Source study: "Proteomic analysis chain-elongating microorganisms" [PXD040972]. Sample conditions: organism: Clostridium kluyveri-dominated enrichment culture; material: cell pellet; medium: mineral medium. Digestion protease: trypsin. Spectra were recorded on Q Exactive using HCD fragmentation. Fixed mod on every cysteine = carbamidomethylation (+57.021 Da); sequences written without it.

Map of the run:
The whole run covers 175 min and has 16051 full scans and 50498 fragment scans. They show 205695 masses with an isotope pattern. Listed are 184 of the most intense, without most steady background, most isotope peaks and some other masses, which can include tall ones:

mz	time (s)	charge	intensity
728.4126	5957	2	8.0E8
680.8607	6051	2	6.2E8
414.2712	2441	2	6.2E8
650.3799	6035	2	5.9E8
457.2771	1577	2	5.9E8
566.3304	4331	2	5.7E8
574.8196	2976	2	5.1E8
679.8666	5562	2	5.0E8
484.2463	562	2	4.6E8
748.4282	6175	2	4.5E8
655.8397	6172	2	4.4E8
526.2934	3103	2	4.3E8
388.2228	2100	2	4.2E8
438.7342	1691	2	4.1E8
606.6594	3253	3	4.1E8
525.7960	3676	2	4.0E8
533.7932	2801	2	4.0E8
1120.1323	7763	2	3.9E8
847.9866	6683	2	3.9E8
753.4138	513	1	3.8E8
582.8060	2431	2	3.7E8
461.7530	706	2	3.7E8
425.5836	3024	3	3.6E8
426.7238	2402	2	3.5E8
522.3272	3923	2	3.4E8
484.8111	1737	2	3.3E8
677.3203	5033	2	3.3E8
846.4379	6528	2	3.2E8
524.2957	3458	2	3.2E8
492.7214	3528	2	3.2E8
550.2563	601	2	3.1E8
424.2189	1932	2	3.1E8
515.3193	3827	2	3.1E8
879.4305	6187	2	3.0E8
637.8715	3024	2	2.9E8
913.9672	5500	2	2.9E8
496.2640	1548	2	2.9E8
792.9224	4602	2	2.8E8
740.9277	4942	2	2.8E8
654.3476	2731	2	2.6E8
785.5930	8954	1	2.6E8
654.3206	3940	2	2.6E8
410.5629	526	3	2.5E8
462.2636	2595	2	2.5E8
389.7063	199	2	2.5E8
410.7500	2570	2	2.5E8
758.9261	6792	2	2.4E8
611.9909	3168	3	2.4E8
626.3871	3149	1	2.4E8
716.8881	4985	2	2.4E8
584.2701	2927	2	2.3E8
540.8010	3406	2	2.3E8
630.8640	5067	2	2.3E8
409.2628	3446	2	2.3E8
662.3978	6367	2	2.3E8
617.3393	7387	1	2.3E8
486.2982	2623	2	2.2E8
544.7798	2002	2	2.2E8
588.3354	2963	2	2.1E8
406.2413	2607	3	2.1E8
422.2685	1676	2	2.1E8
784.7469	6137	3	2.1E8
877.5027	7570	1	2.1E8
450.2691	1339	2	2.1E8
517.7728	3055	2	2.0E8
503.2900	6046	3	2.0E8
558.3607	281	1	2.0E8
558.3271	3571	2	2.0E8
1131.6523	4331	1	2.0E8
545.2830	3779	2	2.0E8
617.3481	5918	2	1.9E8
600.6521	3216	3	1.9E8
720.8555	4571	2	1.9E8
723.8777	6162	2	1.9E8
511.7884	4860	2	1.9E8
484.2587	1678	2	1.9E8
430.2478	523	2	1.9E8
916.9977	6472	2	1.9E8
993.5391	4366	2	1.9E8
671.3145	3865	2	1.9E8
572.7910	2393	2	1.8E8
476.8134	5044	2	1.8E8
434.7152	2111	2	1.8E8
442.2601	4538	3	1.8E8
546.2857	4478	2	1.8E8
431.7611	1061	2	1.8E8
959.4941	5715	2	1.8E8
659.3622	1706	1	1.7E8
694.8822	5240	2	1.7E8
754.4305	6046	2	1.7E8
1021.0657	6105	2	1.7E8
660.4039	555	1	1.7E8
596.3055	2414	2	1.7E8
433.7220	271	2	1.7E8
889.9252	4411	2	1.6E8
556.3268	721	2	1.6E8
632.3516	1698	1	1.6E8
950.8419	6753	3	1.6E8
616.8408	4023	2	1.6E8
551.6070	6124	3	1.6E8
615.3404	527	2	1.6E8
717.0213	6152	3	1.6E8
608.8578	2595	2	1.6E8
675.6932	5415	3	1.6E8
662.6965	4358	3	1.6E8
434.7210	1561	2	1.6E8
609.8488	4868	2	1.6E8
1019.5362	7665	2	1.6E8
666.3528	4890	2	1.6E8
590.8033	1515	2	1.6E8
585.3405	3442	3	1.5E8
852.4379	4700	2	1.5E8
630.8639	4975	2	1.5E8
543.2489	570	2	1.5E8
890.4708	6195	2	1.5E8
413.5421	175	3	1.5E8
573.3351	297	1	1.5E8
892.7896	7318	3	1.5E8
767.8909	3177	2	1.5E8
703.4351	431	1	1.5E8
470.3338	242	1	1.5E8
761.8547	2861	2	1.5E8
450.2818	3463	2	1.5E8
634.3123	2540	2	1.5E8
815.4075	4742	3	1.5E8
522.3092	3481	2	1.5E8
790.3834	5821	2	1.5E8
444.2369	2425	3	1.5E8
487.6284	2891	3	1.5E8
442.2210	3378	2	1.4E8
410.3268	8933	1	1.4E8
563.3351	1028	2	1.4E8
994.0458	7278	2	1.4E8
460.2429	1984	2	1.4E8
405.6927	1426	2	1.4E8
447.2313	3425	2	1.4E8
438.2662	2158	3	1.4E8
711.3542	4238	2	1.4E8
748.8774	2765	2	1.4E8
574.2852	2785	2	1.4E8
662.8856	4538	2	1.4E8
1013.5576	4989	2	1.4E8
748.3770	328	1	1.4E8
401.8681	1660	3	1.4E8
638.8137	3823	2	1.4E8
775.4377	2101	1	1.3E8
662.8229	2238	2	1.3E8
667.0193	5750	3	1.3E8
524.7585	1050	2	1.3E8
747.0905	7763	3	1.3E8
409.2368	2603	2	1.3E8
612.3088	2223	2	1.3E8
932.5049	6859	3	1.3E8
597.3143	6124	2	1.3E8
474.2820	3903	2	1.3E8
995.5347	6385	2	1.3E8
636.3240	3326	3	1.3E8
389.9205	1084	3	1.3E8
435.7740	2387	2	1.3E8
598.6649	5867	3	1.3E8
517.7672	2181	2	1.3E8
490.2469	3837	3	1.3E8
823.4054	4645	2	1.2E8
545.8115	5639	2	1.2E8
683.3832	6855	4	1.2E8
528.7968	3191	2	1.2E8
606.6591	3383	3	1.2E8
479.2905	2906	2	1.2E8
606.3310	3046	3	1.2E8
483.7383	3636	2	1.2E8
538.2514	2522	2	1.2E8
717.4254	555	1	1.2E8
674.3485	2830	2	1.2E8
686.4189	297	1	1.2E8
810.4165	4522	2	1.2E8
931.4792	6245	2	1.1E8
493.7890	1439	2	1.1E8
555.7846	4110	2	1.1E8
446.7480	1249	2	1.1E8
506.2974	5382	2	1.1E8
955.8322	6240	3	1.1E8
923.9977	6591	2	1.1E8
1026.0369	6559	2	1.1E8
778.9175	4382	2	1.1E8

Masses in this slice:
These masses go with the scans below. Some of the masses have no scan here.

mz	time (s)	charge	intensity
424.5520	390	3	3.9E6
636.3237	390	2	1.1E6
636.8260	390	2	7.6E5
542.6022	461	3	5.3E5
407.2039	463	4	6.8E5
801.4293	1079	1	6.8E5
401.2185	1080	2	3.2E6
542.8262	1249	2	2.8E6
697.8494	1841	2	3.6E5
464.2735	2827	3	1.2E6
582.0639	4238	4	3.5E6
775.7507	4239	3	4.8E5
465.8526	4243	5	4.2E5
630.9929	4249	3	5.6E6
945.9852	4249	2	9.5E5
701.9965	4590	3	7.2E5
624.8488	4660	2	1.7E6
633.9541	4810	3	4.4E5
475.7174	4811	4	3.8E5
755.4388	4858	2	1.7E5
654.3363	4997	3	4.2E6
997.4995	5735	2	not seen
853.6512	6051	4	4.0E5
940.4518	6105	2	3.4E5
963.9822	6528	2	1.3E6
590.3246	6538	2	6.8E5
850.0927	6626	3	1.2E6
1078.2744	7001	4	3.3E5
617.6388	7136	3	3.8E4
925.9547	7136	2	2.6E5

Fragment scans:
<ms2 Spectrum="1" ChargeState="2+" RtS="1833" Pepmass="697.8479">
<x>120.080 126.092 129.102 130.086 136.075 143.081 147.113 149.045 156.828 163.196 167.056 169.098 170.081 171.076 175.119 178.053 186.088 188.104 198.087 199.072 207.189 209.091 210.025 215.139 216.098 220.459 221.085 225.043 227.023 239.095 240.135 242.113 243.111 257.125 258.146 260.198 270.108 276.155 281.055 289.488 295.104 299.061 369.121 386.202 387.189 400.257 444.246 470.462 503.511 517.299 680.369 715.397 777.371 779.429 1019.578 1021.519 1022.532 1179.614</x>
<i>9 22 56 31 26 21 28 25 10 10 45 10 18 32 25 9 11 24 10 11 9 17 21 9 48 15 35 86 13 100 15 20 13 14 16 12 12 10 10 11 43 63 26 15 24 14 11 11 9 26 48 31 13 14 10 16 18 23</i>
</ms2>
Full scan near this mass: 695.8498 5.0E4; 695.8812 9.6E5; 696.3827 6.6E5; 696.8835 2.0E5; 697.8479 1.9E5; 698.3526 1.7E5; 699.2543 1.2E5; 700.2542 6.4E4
Ranked matches:
1. NTSANQVYLQEK, 98%
Labelled peaks: 129.10 (y1-H2O), 130.09 (y1-NH3), 136.08 (Imm-Y), 147.11 (y1), 188.10 (a2), 198.09 (b2-H2O), 199.07 (b2-NH3), 216.10 (b2), 258.15 (y2-H2O), 276.16 (y2), 386.20 (y3-H2O), 387.19 (y3-NH3), 517.30 (y4), 680.37 (y5), 779.43 (y6), 1021.52 (y8), 1179.61 (y10)

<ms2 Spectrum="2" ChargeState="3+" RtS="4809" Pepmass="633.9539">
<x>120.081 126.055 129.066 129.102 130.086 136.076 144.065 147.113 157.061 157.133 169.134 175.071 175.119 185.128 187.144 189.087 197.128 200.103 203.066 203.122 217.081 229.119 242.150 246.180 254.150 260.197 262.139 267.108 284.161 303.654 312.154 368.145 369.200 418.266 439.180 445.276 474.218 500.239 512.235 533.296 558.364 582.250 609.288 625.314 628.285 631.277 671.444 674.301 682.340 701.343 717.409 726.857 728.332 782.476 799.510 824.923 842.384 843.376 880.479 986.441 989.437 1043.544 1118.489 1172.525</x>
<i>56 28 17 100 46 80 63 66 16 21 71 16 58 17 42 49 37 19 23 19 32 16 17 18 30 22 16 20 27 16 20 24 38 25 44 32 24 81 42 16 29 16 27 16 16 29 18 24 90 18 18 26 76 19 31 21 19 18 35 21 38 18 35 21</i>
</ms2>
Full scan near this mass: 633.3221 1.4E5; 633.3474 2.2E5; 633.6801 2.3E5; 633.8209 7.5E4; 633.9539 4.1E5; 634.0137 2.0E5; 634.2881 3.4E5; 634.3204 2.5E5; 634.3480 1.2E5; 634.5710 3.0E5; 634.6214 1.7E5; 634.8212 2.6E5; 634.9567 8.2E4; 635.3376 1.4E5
Ranked matches:
1. DTIDSLHEFNPMMGHR, 99%
Labelled peaks: 120.08 (Imm-F), 175.12 (y1), 189.09 (a2), 217.08 (b2), 312.15 (b3-H2O), 369.20 (y3), 500.24 (y4), 628.29 (y10 2+), 631.28 (y5), 728.33 (y6), 842.38 (y7), 989.44 (y8), 1118.49 (y9), 1172.53 (b10)

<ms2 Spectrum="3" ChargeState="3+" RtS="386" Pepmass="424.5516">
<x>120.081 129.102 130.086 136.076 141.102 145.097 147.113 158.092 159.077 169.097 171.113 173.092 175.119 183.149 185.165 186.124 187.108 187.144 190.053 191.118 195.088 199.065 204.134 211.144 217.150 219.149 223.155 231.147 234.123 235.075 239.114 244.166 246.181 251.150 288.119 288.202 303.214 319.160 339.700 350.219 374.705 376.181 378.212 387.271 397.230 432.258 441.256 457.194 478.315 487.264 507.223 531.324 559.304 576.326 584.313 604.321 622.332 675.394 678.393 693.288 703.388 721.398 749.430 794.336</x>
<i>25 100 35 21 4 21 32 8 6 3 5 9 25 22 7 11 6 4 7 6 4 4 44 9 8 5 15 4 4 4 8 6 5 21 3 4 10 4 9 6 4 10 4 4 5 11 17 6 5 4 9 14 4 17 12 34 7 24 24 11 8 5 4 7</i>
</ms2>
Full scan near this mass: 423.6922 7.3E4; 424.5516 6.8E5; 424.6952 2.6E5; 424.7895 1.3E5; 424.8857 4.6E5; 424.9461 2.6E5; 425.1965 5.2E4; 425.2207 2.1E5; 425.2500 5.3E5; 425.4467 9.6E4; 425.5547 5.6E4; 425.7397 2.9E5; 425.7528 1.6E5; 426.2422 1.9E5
Ranked matches:
1. KVLHTGEMGDGK, 99%
Labelled peaks: 129.10 (y1-H2O), 130.09 (y1-NH3), 147.11 (y1), 186.12 (y2-H2O), 187.11 (y2-NH3), 204.13 (y2), 211.14 (b2-NH3), 231.15 (b4-NH3 2+), 288.12 (internal-TGE), 319.16 (y3), 350.22 (internal-VLH), 374.71 (b7-NH3 2+), 376.18 (y4), 457.19 (y9-H2O 2+), 478.32 (b4), 507.22 (y5), 693.29 (y7), 794.34 (y8)

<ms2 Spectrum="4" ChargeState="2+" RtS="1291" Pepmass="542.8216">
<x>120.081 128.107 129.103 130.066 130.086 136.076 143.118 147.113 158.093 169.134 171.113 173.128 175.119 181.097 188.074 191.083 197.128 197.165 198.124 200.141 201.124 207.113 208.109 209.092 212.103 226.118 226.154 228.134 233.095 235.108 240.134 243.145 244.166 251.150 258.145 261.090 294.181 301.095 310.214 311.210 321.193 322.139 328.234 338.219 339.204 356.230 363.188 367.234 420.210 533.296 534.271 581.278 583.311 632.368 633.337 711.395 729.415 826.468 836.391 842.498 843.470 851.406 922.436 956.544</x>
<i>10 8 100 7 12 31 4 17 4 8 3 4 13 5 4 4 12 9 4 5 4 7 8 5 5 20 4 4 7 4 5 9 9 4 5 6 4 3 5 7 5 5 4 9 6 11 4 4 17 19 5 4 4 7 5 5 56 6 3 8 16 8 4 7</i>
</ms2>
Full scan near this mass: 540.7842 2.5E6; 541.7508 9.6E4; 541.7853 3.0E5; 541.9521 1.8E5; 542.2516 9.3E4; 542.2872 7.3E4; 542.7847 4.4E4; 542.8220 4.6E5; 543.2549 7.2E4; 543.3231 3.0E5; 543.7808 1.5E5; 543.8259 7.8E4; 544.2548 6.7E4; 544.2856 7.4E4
Ranked matches:
1. KNIPVIGSEK, 99%
Labelled peaks: 129.10 (y1-H2O), 130.09 (y1-NH3), 147.11 (y1), 226.12 (b2-NH3), 243.15 (b2), 258.15 (y2-H2O), 310.21 (internal-IPV), 328.23 (a3), 338.22 (b3-H2O), 339.20 (b3-NH3), 356.23 (b3), 363.19 (y3), 367.23 (internal-PVIG), 420.21 (y4), 533.30 (y5), 583.31 (internal-PVIGSE), 632.37 (y6), 729.42 (y7), 842.50 (y8), 956.54 (y9)

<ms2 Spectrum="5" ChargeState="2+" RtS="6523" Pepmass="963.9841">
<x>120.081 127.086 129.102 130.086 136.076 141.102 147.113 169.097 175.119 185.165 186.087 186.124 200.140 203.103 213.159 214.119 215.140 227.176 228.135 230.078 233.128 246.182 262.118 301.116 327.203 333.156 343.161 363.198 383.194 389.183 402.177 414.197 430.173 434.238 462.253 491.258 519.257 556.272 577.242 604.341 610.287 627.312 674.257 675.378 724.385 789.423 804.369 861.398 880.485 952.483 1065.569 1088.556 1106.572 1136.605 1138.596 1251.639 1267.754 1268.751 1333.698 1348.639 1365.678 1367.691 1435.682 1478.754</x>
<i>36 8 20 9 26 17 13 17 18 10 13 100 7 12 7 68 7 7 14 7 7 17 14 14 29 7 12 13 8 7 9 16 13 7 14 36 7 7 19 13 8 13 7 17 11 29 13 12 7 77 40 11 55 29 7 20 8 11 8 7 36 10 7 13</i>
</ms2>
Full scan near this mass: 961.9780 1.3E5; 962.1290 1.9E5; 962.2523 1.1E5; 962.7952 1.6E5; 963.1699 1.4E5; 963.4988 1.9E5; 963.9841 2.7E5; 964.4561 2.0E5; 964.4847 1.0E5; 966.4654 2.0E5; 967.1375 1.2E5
Ranked matches: no peptide assigned

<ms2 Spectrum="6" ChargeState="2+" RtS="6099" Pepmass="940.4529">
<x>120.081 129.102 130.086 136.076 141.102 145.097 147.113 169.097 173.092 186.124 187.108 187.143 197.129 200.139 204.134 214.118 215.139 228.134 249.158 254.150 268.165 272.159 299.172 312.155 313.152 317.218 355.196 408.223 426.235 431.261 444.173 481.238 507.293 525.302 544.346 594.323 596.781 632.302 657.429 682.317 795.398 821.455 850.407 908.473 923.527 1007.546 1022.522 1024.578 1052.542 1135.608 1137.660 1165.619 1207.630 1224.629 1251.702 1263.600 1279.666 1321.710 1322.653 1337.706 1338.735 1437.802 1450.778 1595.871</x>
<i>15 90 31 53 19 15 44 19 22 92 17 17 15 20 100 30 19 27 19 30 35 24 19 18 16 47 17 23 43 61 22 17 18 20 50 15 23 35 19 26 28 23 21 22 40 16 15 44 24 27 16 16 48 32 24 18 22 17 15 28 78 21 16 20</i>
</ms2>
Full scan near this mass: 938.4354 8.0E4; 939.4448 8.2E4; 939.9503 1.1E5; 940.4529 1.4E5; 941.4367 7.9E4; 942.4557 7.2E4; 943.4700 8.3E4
Ranked matches:
1. NVDDIDPTTIDQYIEK via the M+1 peak, 90%
Labelled peaks: 129.10 (y1-H2O), 130.09 (y1-NH3), 136.08 (Imm-Y), 147.11 (y1), 186.12 (a2), 214.12 (b2), 444.17 (b4), 795.40 (y6), 908.47 (y7), 1207.63 (y10), 1322.65 (y11)

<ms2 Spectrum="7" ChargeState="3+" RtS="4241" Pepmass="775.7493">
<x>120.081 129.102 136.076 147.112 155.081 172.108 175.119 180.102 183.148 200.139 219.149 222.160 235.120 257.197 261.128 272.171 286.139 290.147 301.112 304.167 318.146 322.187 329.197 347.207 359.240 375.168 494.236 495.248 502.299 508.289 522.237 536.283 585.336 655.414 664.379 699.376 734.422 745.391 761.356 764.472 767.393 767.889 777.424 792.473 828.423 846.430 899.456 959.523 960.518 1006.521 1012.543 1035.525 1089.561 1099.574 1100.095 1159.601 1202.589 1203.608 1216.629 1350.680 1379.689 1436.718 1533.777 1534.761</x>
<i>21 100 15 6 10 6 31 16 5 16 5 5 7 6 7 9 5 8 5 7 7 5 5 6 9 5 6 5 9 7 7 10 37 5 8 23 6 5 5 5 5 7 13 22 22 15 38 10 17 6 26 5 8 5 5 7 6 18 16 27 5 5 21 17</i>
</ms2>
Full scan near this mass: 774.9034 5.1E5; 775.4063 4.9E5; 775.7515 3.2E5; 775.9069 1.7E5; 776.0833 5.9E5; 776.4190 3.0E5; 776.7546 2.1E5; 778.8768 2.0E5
Ranked matches:
1. KKVDAIHPGYGFLAENPELAR, 99%
Labelled peaks: 120.08 (Imm-F), 129.10 (b2 2+), 136.08 (Imm-Y), 155.08 (internal-PG), 175.12 (y1), 235.12 (internal-HP), 257.20 (b2), 286.14 (internal-VDA), 318.15 (internal-PGY), 322.19 (internal-AIH), 359.24 (y3), 375.17 (internal-PGYG), 522.24 (internal-PGYGF), 585.34 (y5), 655.41 (b6), 699.38 (y6), 767.39 (y14 2+), 767.89 (y14 2+ 13C), 792.47 (b7), 828.42 (y7), 899.46 (y8), 1012.54 (y9), 1159.60 (y10), 1216.63 (y11), 1379.69 (y12), 1436.72 (y13), 1533.78 (y14)

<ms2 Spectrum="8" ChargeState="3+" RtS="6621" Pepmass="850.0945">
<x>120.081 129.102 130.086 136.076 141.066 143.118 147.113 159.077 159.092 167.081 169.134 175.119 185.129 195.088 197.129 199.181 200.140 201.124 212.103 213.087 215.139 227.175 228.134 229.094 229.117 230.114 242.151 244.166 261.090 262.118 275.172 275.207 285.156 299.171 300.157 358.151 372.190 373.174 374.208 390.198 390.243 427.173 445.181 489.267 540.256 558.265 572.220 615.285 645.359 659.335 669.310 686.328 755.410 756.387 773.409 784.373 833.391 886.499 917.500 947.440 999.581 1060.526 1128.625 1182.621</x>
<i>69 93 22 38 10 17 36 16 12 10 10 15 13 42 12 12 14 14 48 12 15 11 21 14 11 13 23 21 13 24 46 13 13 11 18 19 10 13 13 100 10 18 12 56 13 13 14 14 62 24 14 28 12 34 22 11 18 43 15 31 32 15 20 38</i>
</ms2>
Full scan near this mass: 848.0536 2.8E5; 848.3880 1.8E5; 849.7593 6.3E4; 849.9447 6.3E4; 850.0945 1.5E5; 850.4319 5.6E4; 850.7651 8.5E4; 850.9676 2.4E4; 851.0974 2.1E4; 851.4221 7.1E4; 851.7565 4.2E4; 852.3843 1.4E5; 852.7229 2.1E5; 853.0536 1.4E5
Ranked matches:
1. GHYSIGAFNINNMEIIQGVVN[+0.9840]GAK via the M+1 peak, 90%
Labelled peaks: 120.08 (Imm-F), 129.10 (y1-H2O), 130.09 (y1-NH3), 136.08 (Imm-Y), 147.11 (y1), 195.09 (b2), 199.18 (internal-II-CO), 200.14 (y2-H2O), 201.12 (y2-NH3), 227.18 (internal-II), 228.13 (internal-NI), 229.09 (internal-NN), 242.15 (internal-IQ), 261.09 (internal-ME), 262.12 (internal-FN), 275.17 (y3), 285.16 (internal-QGV), 299.17 (internal-IQG), 358.15 (b3), 372.19 (y4-H2O), 373.17 (y4-NH3), 390.20 (y4), 427.17 (b4-H2O), 445.18 (b4), 489.27 (y5), 540.26 (b5-H2O), 558.27 (b5), 615.29 (b6), 645.36 (y7), 686.33 (b7), 756.39 (y8-NH3), 773.41 (y8), 833.39 (b8), 886.50 (y9), 947.44 (b9), 999.58 (y10), 1060.53 (b10), 1128.63 (y11)

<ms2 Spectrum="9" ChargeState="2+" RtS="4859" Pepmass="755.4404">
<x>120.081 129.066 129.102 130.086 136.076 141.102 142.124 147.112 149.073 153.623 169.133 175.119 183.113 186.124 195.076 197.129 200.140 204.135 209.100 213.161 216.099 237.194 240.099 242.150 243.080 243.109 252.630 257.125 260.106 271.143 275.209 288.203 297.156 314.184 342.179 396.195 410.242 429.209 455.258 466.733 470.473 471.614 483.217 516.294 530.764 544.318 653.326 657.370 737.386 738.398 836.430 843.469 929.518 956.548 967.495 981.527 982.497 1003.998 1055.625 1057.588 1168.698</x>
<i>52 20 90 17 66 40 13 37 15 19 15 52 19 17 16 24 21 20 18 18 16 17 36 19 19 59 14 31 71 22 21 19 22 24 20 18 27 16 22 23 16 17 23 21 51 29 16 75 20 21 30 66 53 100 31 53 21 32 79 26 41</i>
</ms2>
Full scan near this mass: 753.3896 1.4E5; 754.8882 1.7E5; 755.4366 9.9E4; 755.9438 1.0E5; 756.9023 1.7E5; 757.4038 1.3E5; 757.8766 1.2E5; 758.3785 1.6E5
Ranked matches:
1. AGNVLVLSVPSQAVR, 99%
Labelled peaks: 129.07 (b2), 175.12 (y1), 243.11 (b3), 271.14 (internal-GNV), 314.18 (a4), 342.18 (b4), 455.26 (b5), 657.37 (y6), 843.47 (y8), 956.55 (y9), 1055.63 (y10), 1168.70 (y11)

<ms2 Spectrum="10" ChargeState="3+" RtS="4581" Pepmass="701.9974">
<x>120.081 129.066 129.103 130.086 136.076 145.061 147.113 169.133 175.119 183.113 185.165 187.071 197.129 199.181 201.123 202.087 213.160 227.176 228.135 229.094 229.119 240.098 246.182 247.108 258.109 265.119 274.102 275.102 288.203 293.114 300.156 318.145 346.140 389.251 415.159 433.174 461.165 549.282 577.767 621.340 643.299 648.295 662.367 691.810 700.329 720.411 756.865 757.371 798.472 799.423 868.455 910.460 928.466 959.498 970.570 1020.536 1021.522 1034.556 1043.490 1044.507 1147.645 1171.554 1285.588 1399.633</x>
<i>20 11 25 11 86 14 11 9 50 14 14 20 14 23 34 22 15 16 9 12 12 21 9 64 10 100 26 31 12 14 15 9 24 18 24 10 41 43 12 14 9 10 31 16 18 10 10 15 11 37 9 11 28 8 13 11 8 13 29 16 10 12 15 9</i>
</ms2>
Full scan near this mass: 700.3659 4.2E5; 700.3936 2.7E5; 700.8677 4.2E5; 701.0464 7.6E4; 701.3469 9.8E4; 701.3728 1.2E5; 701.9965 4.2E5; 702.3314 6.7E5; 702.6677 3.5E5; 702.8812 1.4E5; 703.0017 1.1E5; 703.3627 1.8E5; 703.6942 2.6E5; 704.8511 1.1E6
Ranked matches:
1. EYADIINNQDEHLCTIR, 99%
Labelled peaks: 136.08 (Imm-Y), 175.12 (y1), 187.07 (internal-AD), 199.18 (internal-II-CO), 201.12 (internal-DI-CO), 227.18 (internal-II), 228.14 (internal-IN), 229.09 (internal-NN), 229.12 (internal-DI), 265.12 (a2), 275.10 (b2-H2O), 288.20 (y2), 293.11 (b2), 300.16 (internal-ADI), 346.14 (b3-H2O), 389.25 (y3), 461.17 (b4-H2O), 549.28 (y4), 577.77 (y9-NH3 2+), 643.30 (y10 2+), 662.37 (y5), 691.81 (y11-NH3 2+), 700.33 (y11 2+), 756.87 (y12 2+), 757.37 (y12 2+ 13C), 799.42 (y6), 910.46 (y7-H2O), 928.47 (y7), 1043.49 (y8), 1171.55 (y9), 1285.59 (y10), 1399.63 (y11)

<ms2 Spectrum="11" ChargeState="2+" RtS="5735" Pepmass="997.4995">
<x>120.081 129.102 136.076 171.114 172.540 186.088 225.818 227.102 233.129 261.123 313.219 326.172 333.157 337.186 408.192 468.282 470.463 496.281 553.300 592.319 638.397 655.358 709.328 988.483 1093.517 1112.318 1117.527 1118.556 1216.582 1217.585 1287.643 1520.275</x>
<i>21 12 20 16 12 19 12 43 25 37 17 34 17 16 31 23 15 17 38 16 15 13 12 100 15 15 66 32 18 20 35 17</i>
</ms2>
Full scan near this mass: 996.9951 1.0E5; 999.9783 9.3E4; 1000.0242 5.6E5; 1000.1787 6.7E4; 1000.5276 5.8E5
Ranked matches:
1. ANPYFIAVEPASCPSLTR via the M+1 peak, 90%
Labelled peaks: 120.08 (Imm-F), 136.08 (Imm-Y), 186.09 (b2), 326.17 (internal-VEP), 408.19 (internal-PYF), 988.48 (y9), 1117.53 (y10), 1216.58 (y11), 1217.59 (y11 13C), 1287.64 (y12)

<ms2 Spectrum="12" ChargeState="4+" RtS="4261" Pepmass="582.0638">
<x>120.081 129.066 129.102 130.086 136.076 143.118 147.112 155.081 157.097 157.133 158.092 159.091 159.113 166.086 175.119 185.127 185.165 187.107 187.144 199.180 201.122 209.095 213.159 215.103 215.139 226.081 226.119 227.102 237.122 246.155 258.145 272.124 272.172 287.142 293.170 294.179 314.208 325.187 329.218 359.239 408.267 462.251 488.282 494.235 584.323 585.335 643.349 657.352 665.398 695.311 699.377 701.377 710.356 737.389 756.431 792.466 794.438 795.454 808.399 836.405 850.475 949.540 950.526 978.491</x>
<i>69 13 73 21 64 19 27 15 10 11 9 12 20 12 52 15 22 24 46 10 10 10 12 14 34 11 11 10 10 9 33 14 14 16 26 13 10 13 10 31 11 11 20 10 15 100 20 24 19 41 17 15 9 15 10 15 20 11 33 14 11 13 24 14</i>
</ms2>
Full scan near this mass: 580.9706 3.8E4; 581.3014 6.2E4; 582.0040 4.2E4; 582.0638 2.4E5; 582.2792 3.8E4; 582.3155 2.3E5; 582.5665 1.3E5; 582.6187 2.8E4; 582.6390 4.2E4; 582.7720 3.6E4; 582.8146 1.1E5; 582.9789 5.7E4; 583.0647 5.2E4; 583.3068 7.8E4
The same neutral mass as scan 7, at another charge and at about the same time. Shared peaks include that scan's b2 2+, b7, y1, y3, y5 and y6.
Ranked matches:
1. KKVDAIHPGYGFLAENPELAR, 90%
Labelled peaks: 120.08 (Imm-F), 129.10 (b2 2+), 136.08 (Imm-Y), 158.09 (y1-NH3), 175.12 (y1), 246.16 (y2), 293.17 (y5 2+), 359.24 (y3), 488.28 (y4), 585.34 (y5), 657.35 (b12 2+), 699.38 (y6), 792.47 (b7)

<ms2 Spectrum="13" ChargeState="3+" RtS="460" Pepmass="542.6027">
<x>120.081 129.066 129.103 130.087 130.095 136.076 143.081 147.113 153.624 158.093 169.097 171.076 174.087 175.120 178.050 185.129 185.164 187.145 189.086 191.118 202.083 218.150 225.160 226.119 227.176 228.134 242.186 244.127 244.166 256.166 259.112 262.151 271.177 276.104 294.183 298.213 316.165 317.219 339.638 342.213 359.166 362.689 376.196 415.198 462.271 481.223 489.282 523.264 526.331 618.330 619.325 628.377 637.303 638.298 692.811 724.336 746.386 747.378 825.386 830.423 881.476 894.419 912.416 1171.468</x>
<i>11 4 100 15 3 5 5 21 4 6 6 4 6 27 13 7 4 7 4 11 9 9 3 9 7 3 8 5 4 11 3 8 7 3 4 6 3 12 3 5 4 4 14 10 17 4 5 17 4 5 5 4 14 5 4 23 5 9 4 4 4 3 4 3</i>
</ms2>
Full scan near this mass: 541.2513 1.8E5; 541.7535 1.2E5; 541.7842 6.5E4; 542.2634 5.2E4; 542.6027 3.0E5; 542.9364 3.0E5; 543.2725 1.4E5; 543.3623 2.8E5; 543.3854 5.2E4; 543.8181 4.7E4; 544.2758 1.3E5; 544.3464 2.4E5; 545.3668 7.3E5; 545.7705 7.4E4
Ranked matches:
1. LKDKDNSTSNFNSR, 98%
Labelled peaks: 120.08 (Imm-F), 158.09 (y1-NH3), 175.12 (y1), 225.16 (b2-NH3), 242.19 (b2), 262.15 (y2), 359.17 (y3-NH3), 376.20 (y3), 523.26 (y4), 637.30 (y5), 692.81 (y12 2+), 724.34 (y6), 825.39 (y7), 894.42 (y8-H2O), 912.42 (y8)

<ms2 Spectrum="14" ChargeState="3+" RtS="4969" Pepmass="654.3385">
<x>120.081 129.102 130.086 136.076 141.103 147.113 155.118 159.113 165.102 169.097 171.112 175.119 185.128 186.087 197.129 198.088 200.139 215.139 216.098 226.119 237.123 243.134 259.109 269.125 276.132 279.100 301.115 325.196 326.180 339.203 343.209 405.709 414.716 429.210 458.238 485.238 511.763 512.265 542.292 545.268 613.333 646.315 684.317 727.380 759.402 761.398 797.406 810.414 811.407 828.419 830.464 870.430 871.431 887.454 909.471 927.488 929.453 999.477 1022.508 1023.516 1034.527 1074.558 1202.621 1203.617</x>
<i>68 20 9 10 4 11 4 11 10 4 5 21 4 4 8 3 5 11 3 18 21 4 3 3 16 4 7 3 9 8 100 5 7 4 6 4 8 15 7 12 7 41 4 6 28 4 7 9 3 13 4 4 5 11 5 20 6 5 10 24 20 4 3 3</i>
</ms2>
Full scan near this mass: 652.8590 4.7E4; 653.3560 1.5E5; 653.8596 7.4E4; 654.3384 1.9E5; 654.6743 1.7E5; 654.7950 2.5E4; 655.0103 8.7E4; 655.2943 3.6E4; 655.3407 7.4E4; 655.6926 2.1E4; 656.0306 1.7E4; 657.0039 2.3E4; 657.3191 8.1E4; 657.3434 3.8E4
Ranked matches:
1. KN[+0.9840]GQIANTVFQITSDPAR, 85%
2. KNGQ[+0.9840]IANTVFQITSDPAR, 5%
Labelled peaks (best match): 120.08 (Imm-F), 141.10 (internal-PA-CO), 169.10 (internal-PA), 175.12 (y1), 185.13 (internal-IA), 186.09 (internal-GQ), 197.13 (internal-IT-H2O), 198.09 (internal-NT-H2O), 215.14 (internal-IT), 216.10 (internal-NT), 226.12 (b2-H2O), 276.13 (internal-FQ), 301.12 (internal-N[+0.9840]GQ), 325.20 (y3-H2O), 326.18 (y3-NH3), 343.21 (y3), 405.71 (b8-H2O 2+), 414.72 (b8 2+), 429.21 (b4), 458.24 (y4), 542.29 (b5), 545.27 (y5), 613.33 (b6), 646.32 (y6), 727.38 (b7), 759.40 (y7), 810.41 (b8-H2O), 828.42 (b8), 870.43 (y8-NH3), 887.45 (y8), 909.47 (b9-H2O), 927.49 (b9), 1034.53 (y9), 1074.56 (b10), 1202.62 (b11), 1203.62 (b11 13C)

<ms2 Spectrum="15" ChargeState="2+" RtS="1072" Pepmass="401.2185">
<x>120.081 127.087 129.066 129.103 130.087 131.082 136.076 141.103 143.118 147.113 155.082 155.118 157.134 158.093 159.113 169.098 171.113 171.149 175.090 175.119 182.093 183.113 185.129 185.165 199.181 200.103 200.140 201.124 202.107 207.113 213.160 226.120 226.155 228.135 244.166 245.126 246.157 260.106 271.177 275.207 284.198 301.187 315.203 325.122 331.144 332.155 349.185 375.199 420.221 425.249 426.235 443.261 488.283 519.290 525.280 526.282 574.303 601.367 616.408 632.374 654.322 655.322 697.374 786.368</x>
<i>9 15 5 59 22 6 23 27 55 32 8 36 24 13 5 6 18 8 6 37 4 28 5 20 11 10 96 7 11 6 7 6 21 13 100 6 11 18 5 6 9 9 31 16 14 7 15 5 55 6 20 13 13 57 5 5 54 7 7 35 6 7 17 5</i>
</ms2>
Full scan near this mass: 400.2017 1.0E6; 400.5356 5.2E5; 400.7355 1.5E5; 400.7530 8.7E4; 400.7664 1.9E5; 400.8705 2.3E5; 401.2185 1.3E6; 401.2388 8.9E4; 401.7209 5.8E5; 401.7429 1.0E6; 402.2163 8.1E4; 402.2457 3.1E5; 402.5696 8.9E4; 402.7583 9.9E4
Ranked matches:
1. NIMQAPK, 90%
Labelled peaks: 129.10 (y1-H2O), 130.09 (y1-NH3), 147.11 (y1), 200.14 (a2), 226.16 (y2-H2O), 228.14 (b2), 244.17 (y2), 315.20 (y3), 331.14 (internal-MQA), 425.25 (y4-H2O), 426.24 (y4-NH3), 443.26 (y4), 574.30 (y5), 655.32 (b6)

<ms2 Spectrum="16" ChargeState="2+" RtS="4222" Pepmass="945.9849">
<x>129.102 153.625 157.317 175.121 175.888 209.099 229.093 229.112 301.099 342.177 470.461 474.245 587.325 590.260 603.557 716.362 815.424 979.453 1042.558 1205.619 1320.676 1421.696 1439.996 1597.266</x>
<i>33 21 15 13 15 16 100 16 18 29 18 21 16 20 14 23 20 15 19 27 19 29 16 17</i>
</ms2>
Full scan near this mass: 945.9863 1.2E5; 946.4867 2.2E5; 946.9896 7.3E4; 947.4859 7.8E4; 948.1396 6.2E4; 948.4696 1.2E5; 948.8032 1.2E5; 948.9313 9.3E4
Ranked matches:
1. NNLKTDYNLVELGGANR, 99%
Labelled peaks: 175.12 (y1), 229.09 (b2), 342.18 (b3), 474.25 (y5), 587.33 (y6), 716.36 (y7), 815.42 (y8), 1042.56 (y10), 1205.62 (y11), 1320.68 (y12), 1421.70 (y13)

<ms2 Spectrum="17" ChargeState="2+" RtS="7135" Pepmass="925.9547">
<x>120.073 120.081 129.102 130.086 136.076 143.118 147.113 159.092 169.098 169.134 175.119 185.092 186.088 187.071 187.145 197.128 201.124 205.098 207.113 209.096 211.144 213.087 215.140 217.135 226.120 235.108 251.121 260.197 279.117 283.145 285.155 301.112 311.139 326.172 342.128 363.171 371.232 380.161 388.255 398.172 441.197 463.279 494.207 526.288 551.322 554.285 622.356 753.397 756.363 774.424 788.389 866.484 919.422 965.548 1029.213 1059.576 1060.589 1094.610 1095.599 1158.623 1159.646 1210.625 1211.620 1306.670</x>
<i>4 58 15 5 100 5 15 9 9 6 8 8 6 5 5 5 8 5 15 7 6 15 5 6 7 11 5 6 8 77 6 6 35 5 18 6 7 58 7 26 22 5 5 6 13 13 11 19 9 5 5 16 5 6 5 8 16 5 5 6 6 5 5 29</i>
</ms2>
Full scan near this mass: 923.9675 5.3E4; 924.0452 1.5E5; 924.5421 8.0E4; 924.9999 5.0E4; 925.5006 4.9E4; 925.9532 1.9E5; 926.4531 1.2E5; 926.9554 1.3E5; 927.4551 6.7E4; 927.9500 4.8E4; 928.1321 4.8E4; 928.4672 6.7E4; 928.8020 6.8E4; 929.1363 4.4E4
Ranked matches:
1. YFSFPDEVIMAYQLK, 99%
Labelled peaks: 120.08 (Imm-F), 129.10 (y1-H2O), 130.09 (y1-NH3), 136.08 (Imm-Y), 147.11 (y1), 185.09 (internal-PD-CO), 207.11 (internal-FS-CO), 213.09 (internal-PD), 235.11 (internal-FS), 260.20 (y2), 283.15 (a2), 311.14 (b2), 342.13 (internal-PDE), 371.23 (y3-NH3), 380.16 (b3-H2O), 388.26 (y3), 398.17 (b3), 441.20 (internal-PDEV), 494.21 (internal-MAYQ), 551.32 (y4), 554.29 (internal-PDEVI), 622.36 (y5), 753.40 (y6), 866.48 (y7), 965.55 (y8), 1306.67 (y11)

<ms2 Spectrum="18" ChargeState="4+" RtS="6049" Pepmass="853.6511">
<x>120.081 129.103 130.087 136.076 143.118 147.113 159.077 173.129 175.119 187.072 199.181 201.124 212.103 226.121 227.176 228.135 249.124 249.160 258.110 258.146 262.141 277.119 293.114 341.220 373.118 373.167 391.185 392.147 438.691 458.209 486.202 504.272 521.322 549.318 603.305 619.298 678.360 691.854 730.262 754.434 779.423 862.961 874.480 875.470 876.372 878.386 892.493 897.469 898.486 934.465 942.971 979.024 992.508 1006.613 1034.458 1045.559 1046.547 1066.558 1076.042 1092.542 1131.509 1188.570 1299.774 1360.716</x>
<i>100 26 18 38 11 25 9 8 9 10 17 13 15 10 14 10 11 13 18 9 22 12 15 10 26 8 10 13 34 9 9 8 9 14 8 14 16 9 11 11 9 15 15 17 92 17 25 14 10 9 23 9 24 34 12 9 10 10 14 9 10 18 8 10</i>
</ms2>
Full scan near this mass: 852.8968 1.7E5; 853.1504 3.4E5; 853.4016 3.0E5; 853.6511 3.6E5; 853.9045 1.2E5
Ranked matches:
1. LLNAHETLPNLSNHGICVFEDGTPCDLEDK via the M+3 peak, 98%
Labelled peaks: 120.08 (Imm-F), 129.10 (y1-H2O), 130.09 (y1-NH3), 147.11 (y1), 159.08 (internal-GT), 173.13 (internal-LS-CO), 199.18 (a2), 201.12 (internal-LS), 212.10 (internal-PN), 227.18 (b2), 228.14 (internal-LN), 249.12 (internal-FE-CO), 262.14 (y2), 277.12 (internal-FE), 341.22 (b3), 373.12 (internal-PCD), 373.17 (y3-H2O), 391.19 (y3), 392.15 (internal-FED), 438.69 (y7 2+), 486.20 (internal-PCDL), 504.27 (y4), 521.32 (a5), 549.32 (b5), 619.30 (y5), 678.36 (b6), 862.96 (b16 2+), 874.48 (b8-H2O), 875.47 (b8-NH3), 876.37 (y7), 892.49 (b8), 934.47 (b17-NH3 2+), 942.97 (b17 2+), 992.51 (b18 2+), 1034.46 (y9)

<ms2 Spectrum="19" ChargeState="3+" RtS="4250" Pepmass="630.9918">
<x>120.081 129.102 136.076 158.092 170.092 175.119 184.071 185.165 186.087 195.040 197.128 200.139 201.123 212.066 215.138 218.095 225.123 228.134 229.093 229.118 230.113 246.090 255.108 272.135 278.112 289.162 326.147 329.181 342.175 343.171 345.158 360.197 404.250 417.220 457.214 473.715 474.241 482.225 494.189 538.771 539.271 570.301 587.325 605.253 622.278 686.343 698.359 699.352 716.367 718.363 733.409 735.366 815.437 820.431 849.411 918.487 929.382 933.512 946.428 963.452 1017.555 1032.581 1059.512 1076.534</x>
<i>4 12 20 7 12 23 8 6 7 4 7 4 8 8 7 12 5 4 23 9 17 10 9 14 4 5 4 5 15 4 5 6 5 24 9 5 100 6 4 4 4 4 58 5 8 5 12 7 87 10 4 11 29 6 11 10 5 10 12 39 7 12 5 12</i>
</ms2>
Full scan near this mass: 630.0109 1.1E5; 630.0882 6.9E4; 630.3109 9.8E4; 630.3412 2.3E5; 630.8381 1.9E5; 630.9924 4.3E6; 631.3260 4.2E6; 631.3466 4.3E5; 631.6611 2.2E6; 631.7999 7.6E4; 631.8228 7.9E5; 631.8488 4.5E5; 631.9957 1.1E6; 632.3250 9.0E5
Same neutral mass as scan 16, in a different charge state and at about the same time. Shared peaks include scan 16's b2, b3, y1, y5, y6, y7 and y8.
Ranked matches:
1. NNLKTDYNLVELGGANR, 99%
Labelled peaks: 136.08 (Imm-Y), 158.09 (y1-NH3), 175.12 (y1), 186.09 (internal-AN), 200.14 (internal-NL-CO), 201.12 (internal-VE-CO), 212.07 (b2-NH3), 228.13 (internal-NL), 229.09 (b2), 229.12 (internal-VE), 272.14 (y2-NH3), 278.11 (internal-YN), 289.16 (y2), 342.18 (b3), 343.17 (y3-NH3), 360.20 (y3), 417.22 (y4), 457.21 (y5-NH3), 473.72 (b8-NH3 2+), 474.24 (y5), 482.23 (b8 2+), 494.19 (internal-TDYN), 538.77 (b9 2+), 539.27 (b9 2+ 13C), 570.30 (y6-NH3), 587.33 (y6), 686.34 (b6), 698.36 (y7-H2O), 716.37 (y7), 815.44 (y8), 849.41 (b7), 946.43 (b8-NH3), 963.45 (b8), 1059.51 (b9-NH3), 1076.53 (b9)

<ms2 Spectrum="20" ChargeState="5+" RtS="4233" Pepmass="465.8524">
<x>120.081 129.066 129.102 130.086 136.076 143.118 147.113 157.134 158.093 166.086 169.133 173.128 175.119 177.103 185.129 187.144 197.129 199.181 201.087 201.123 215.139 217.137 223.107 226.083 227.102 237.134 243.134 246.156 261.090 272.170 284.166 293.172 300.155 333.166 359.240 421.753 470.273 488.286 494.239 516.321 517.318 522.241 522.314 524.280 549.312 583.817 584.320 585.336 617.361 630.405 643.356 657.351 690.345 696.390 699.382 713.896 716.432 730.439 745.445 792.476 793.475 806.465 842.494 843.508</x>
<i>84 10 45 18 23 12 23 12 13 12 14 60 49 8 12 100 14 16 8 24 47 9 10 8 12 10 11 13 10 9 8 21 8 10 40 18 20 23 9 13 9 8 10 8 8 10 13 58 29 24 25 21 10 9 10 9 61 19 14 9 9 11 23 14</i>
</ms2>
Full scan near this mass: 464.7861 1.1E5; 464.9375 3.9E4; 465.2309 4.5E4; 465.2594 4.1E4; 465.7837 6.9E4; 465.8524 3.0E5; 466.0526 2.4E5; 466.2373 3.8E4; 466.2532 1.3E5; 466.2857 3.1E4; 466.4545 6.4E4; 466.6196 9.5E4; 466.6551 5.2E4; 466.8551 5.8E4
The same neutral mass as scan 7, in a different charge state and at about the same time. Recurring here: scan 7's b2 2+, b7, y1, y3, y5 and y6.
Ranked matches:
1. KKVDAIHPGYGFLAENPELAR, 99%
Labelled peaks: 120.08 (Imm-F), 129.10 (b2 2+), 136.08 (Imm-Y), 158.09 (y1-NH3), 175.12 (y1), 246.16 (y2), 284.17 (y5-H2O 2+), 293.17 (y5 2+), 300.16 (internal-DAI), 359.24 (y3), 470.27 (y4-H2O), 488.29 (y4), 583.82 (b11 2+), 584.32 (b11 2+ 13C), 585.34 (y5), 657.35 (b12 2+), 690.35 (y12 2+), 699.38 (y6), 713.90 (b13 2+), 792.48 (b7), 793.48 (b7 13C)

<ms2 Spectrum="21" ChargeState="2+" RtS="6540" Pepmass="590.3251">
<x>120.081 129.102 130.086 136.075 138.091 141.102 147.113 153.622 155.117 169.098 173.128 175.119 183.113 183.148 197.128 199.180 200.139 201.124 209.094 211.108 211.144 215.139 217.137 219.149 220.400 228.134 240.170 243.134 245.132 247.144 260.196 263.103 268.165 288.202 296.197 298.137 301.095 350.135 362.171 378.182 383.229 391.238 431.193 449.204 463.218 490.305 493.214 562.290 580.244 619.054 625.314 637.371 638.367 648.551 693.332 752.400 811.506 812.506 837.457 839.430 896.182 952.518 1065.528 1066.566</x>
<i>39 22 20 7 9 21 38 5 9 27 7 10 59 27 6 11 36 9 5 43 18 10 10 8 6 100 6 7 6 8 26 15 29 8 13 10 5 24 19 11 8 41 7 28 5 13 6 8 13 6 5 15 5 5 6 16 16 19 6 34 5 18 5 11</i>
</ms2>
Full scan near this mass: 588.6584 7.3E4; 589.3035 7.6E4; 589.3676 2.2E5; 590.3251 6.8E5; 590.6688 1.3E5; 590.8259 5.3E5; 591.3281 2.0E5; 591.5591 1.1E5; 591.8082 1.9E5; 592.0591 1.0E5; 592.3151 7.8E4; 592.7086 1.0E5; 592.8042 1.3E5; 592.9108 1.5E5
Ranked matches:
1. LNLSDFVMIK, 99%
Labelled peaks: 120.08 (Imm-F), 129.10 (y1-H2O), 130.09 (y1-NH3), 147.11 (y1), 173.13 (internal-LS-CO), 183.11 (internal-LS-H2O), 200.14 (a2), 201.12 (internal-LS), 211.11 (b2-NH3), 217.14 (internal-MI-CO), 219.15 (internal-FV-CO), 228.13 (b2), 245.13 (internal-MI), 247.14 (internal-FV), 260.20 (y2), 263.10 (internal-DF), 350.14 (internal-SDF), 362.17 (internal-DFV), 378.18 (internal-FVM), 391.24 (y3), 449.20 (internal-SDFV), 463.22 (internal-LSDF), 490.31 (y4), 493.21 (internal-DFVM), 637.37 (y5), 752.40 (y6), 839.43 (y7), 952.52 (y8), 1066.57 (y9)

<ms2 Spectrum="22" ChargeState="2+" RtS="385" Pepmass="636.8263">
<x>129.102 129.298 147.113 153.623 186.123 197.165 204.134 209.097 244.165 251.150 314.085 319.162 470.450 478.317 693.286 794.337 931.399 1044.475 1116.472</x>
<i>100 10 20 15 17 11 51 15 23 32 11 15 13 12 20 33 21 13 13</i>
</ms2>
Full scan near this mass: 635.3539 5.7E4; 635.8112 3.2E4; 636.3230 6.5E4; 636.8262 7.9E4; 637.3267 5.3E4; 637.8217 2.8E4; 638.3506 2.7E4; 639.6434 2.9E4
Ranked matches:
1. KVLHTGEMGDGK via the M+1 peak, 99%
Labelled peaks: 129.10 (y1-H2O), 147.11 (y1), 186.12 (y2-H2O), 204.13 (y2), 251.15 (internal-LH), 319.16 (y3), 478.32 (b4), 693.29 (y7), 794.34 (y8), 931.40 (y9), 1044.48 (y10)

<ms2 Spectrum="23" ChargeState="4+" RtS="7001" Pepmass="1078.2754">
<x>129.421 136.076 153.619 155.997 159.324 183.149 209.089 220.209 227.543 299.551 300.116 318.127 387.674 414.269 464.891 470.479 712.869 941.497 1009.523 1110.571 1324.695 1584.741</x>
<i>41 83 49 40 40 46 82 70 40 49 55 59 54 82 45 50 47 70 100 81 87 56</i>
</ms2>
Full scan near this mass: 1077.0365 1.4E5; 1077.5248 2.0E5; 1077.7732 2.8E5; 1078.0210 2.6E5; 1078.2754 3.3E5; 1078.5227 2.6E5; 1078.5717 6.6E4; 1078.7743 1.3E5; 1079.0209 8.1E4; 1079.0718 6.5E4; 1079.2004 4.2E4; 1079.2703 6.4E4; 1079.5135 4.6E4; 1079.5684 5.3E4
Ranked matches:
1. TTDVTGSISLPEGVEMVM[+15.9949]PGDHIDMNVELITPVAMHEGLR via the M+3 peak, 20%
2. TTDVTGSISLPEGVEMVMPGDHIDM[+15.9949]NVELITPVAMHEGLR via the M+3 peak, 20%
3. TTDVTGSISLPEGVEM[+15.9949]VMPGDHIDMNVELITPVAMHEGLR via the M+3 peak, 15%
Labelled peaks (best match): 300.12 (b3-H2O), 318.13 (b3), 1009.52 (y9), 1110.57 (y10)

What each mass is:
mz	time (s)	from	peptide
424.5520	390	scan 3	KVLHTGEMGDGK
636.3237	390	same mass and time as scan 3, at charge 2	KVLHTGEMGDGK
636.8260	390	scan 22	KVLHTGEMGDGK via the M+1 peak
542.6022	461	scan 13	LKDKDNSTSNFNSR
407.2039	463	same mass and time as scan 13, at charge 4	LKDKDNSTSNFNSR
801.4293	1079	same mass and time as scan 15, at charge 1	NIMQAPK
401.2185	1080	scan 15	NIMQAPK
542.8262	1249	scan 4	KNIPVIGSEK
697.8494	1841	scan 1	NTSANQVYLQEK
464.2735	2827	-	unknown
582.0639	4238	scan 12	KKVDAIHPGYGFLAENPELAR
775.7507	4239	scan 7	KKVDAIHPGYGFLAENPELAR
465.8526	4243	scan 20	KKVDAIHPGYGFLAENPELAR
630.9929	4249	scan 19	NNLKTDYNLVELGGANR
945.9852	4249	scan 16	NNLKTDYNLVELGGANR
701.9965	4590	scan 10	EYADIINNQDEHLCTIR
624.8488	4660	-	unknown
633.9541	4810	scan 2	DTIDSLHEFNPMMGHR
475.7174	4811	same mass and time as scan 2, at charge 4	DTIDSLHEFNPMMGHR
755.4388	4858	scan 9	AGNVLVLSVPSQAVR
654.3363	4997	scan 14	KN[+0.9840]GQIANTVFQITSDPAR (site uncertain)
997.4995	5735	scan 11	ANPYFIAVEPASCPSLTR via the M+1 peak
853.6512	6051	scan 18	LLNAHETLPNLSNHGICVFEDGTPCDLEDK via the M+3 peak
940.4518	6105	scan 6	NVDDIDPTTIDQYIEK via the M+1 peak
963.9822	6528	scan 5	unknown
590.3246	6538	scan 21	LNLSDFVMIK
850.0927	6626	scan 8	GHYSIGAFNINNMEIIQGVVN[+0.9840]GAK via the M+1 peak
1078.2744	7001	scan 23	TTDVTGSISLPEGVEMVM[+15.9949]PGDHIDMNVELITPVAMHEGLR via the M+3 peak (only a guess)
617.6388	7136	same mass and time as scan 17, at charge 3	YFSFPDEVIMAYQLK
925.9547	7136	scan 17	YFSFPDEVIMAYQLK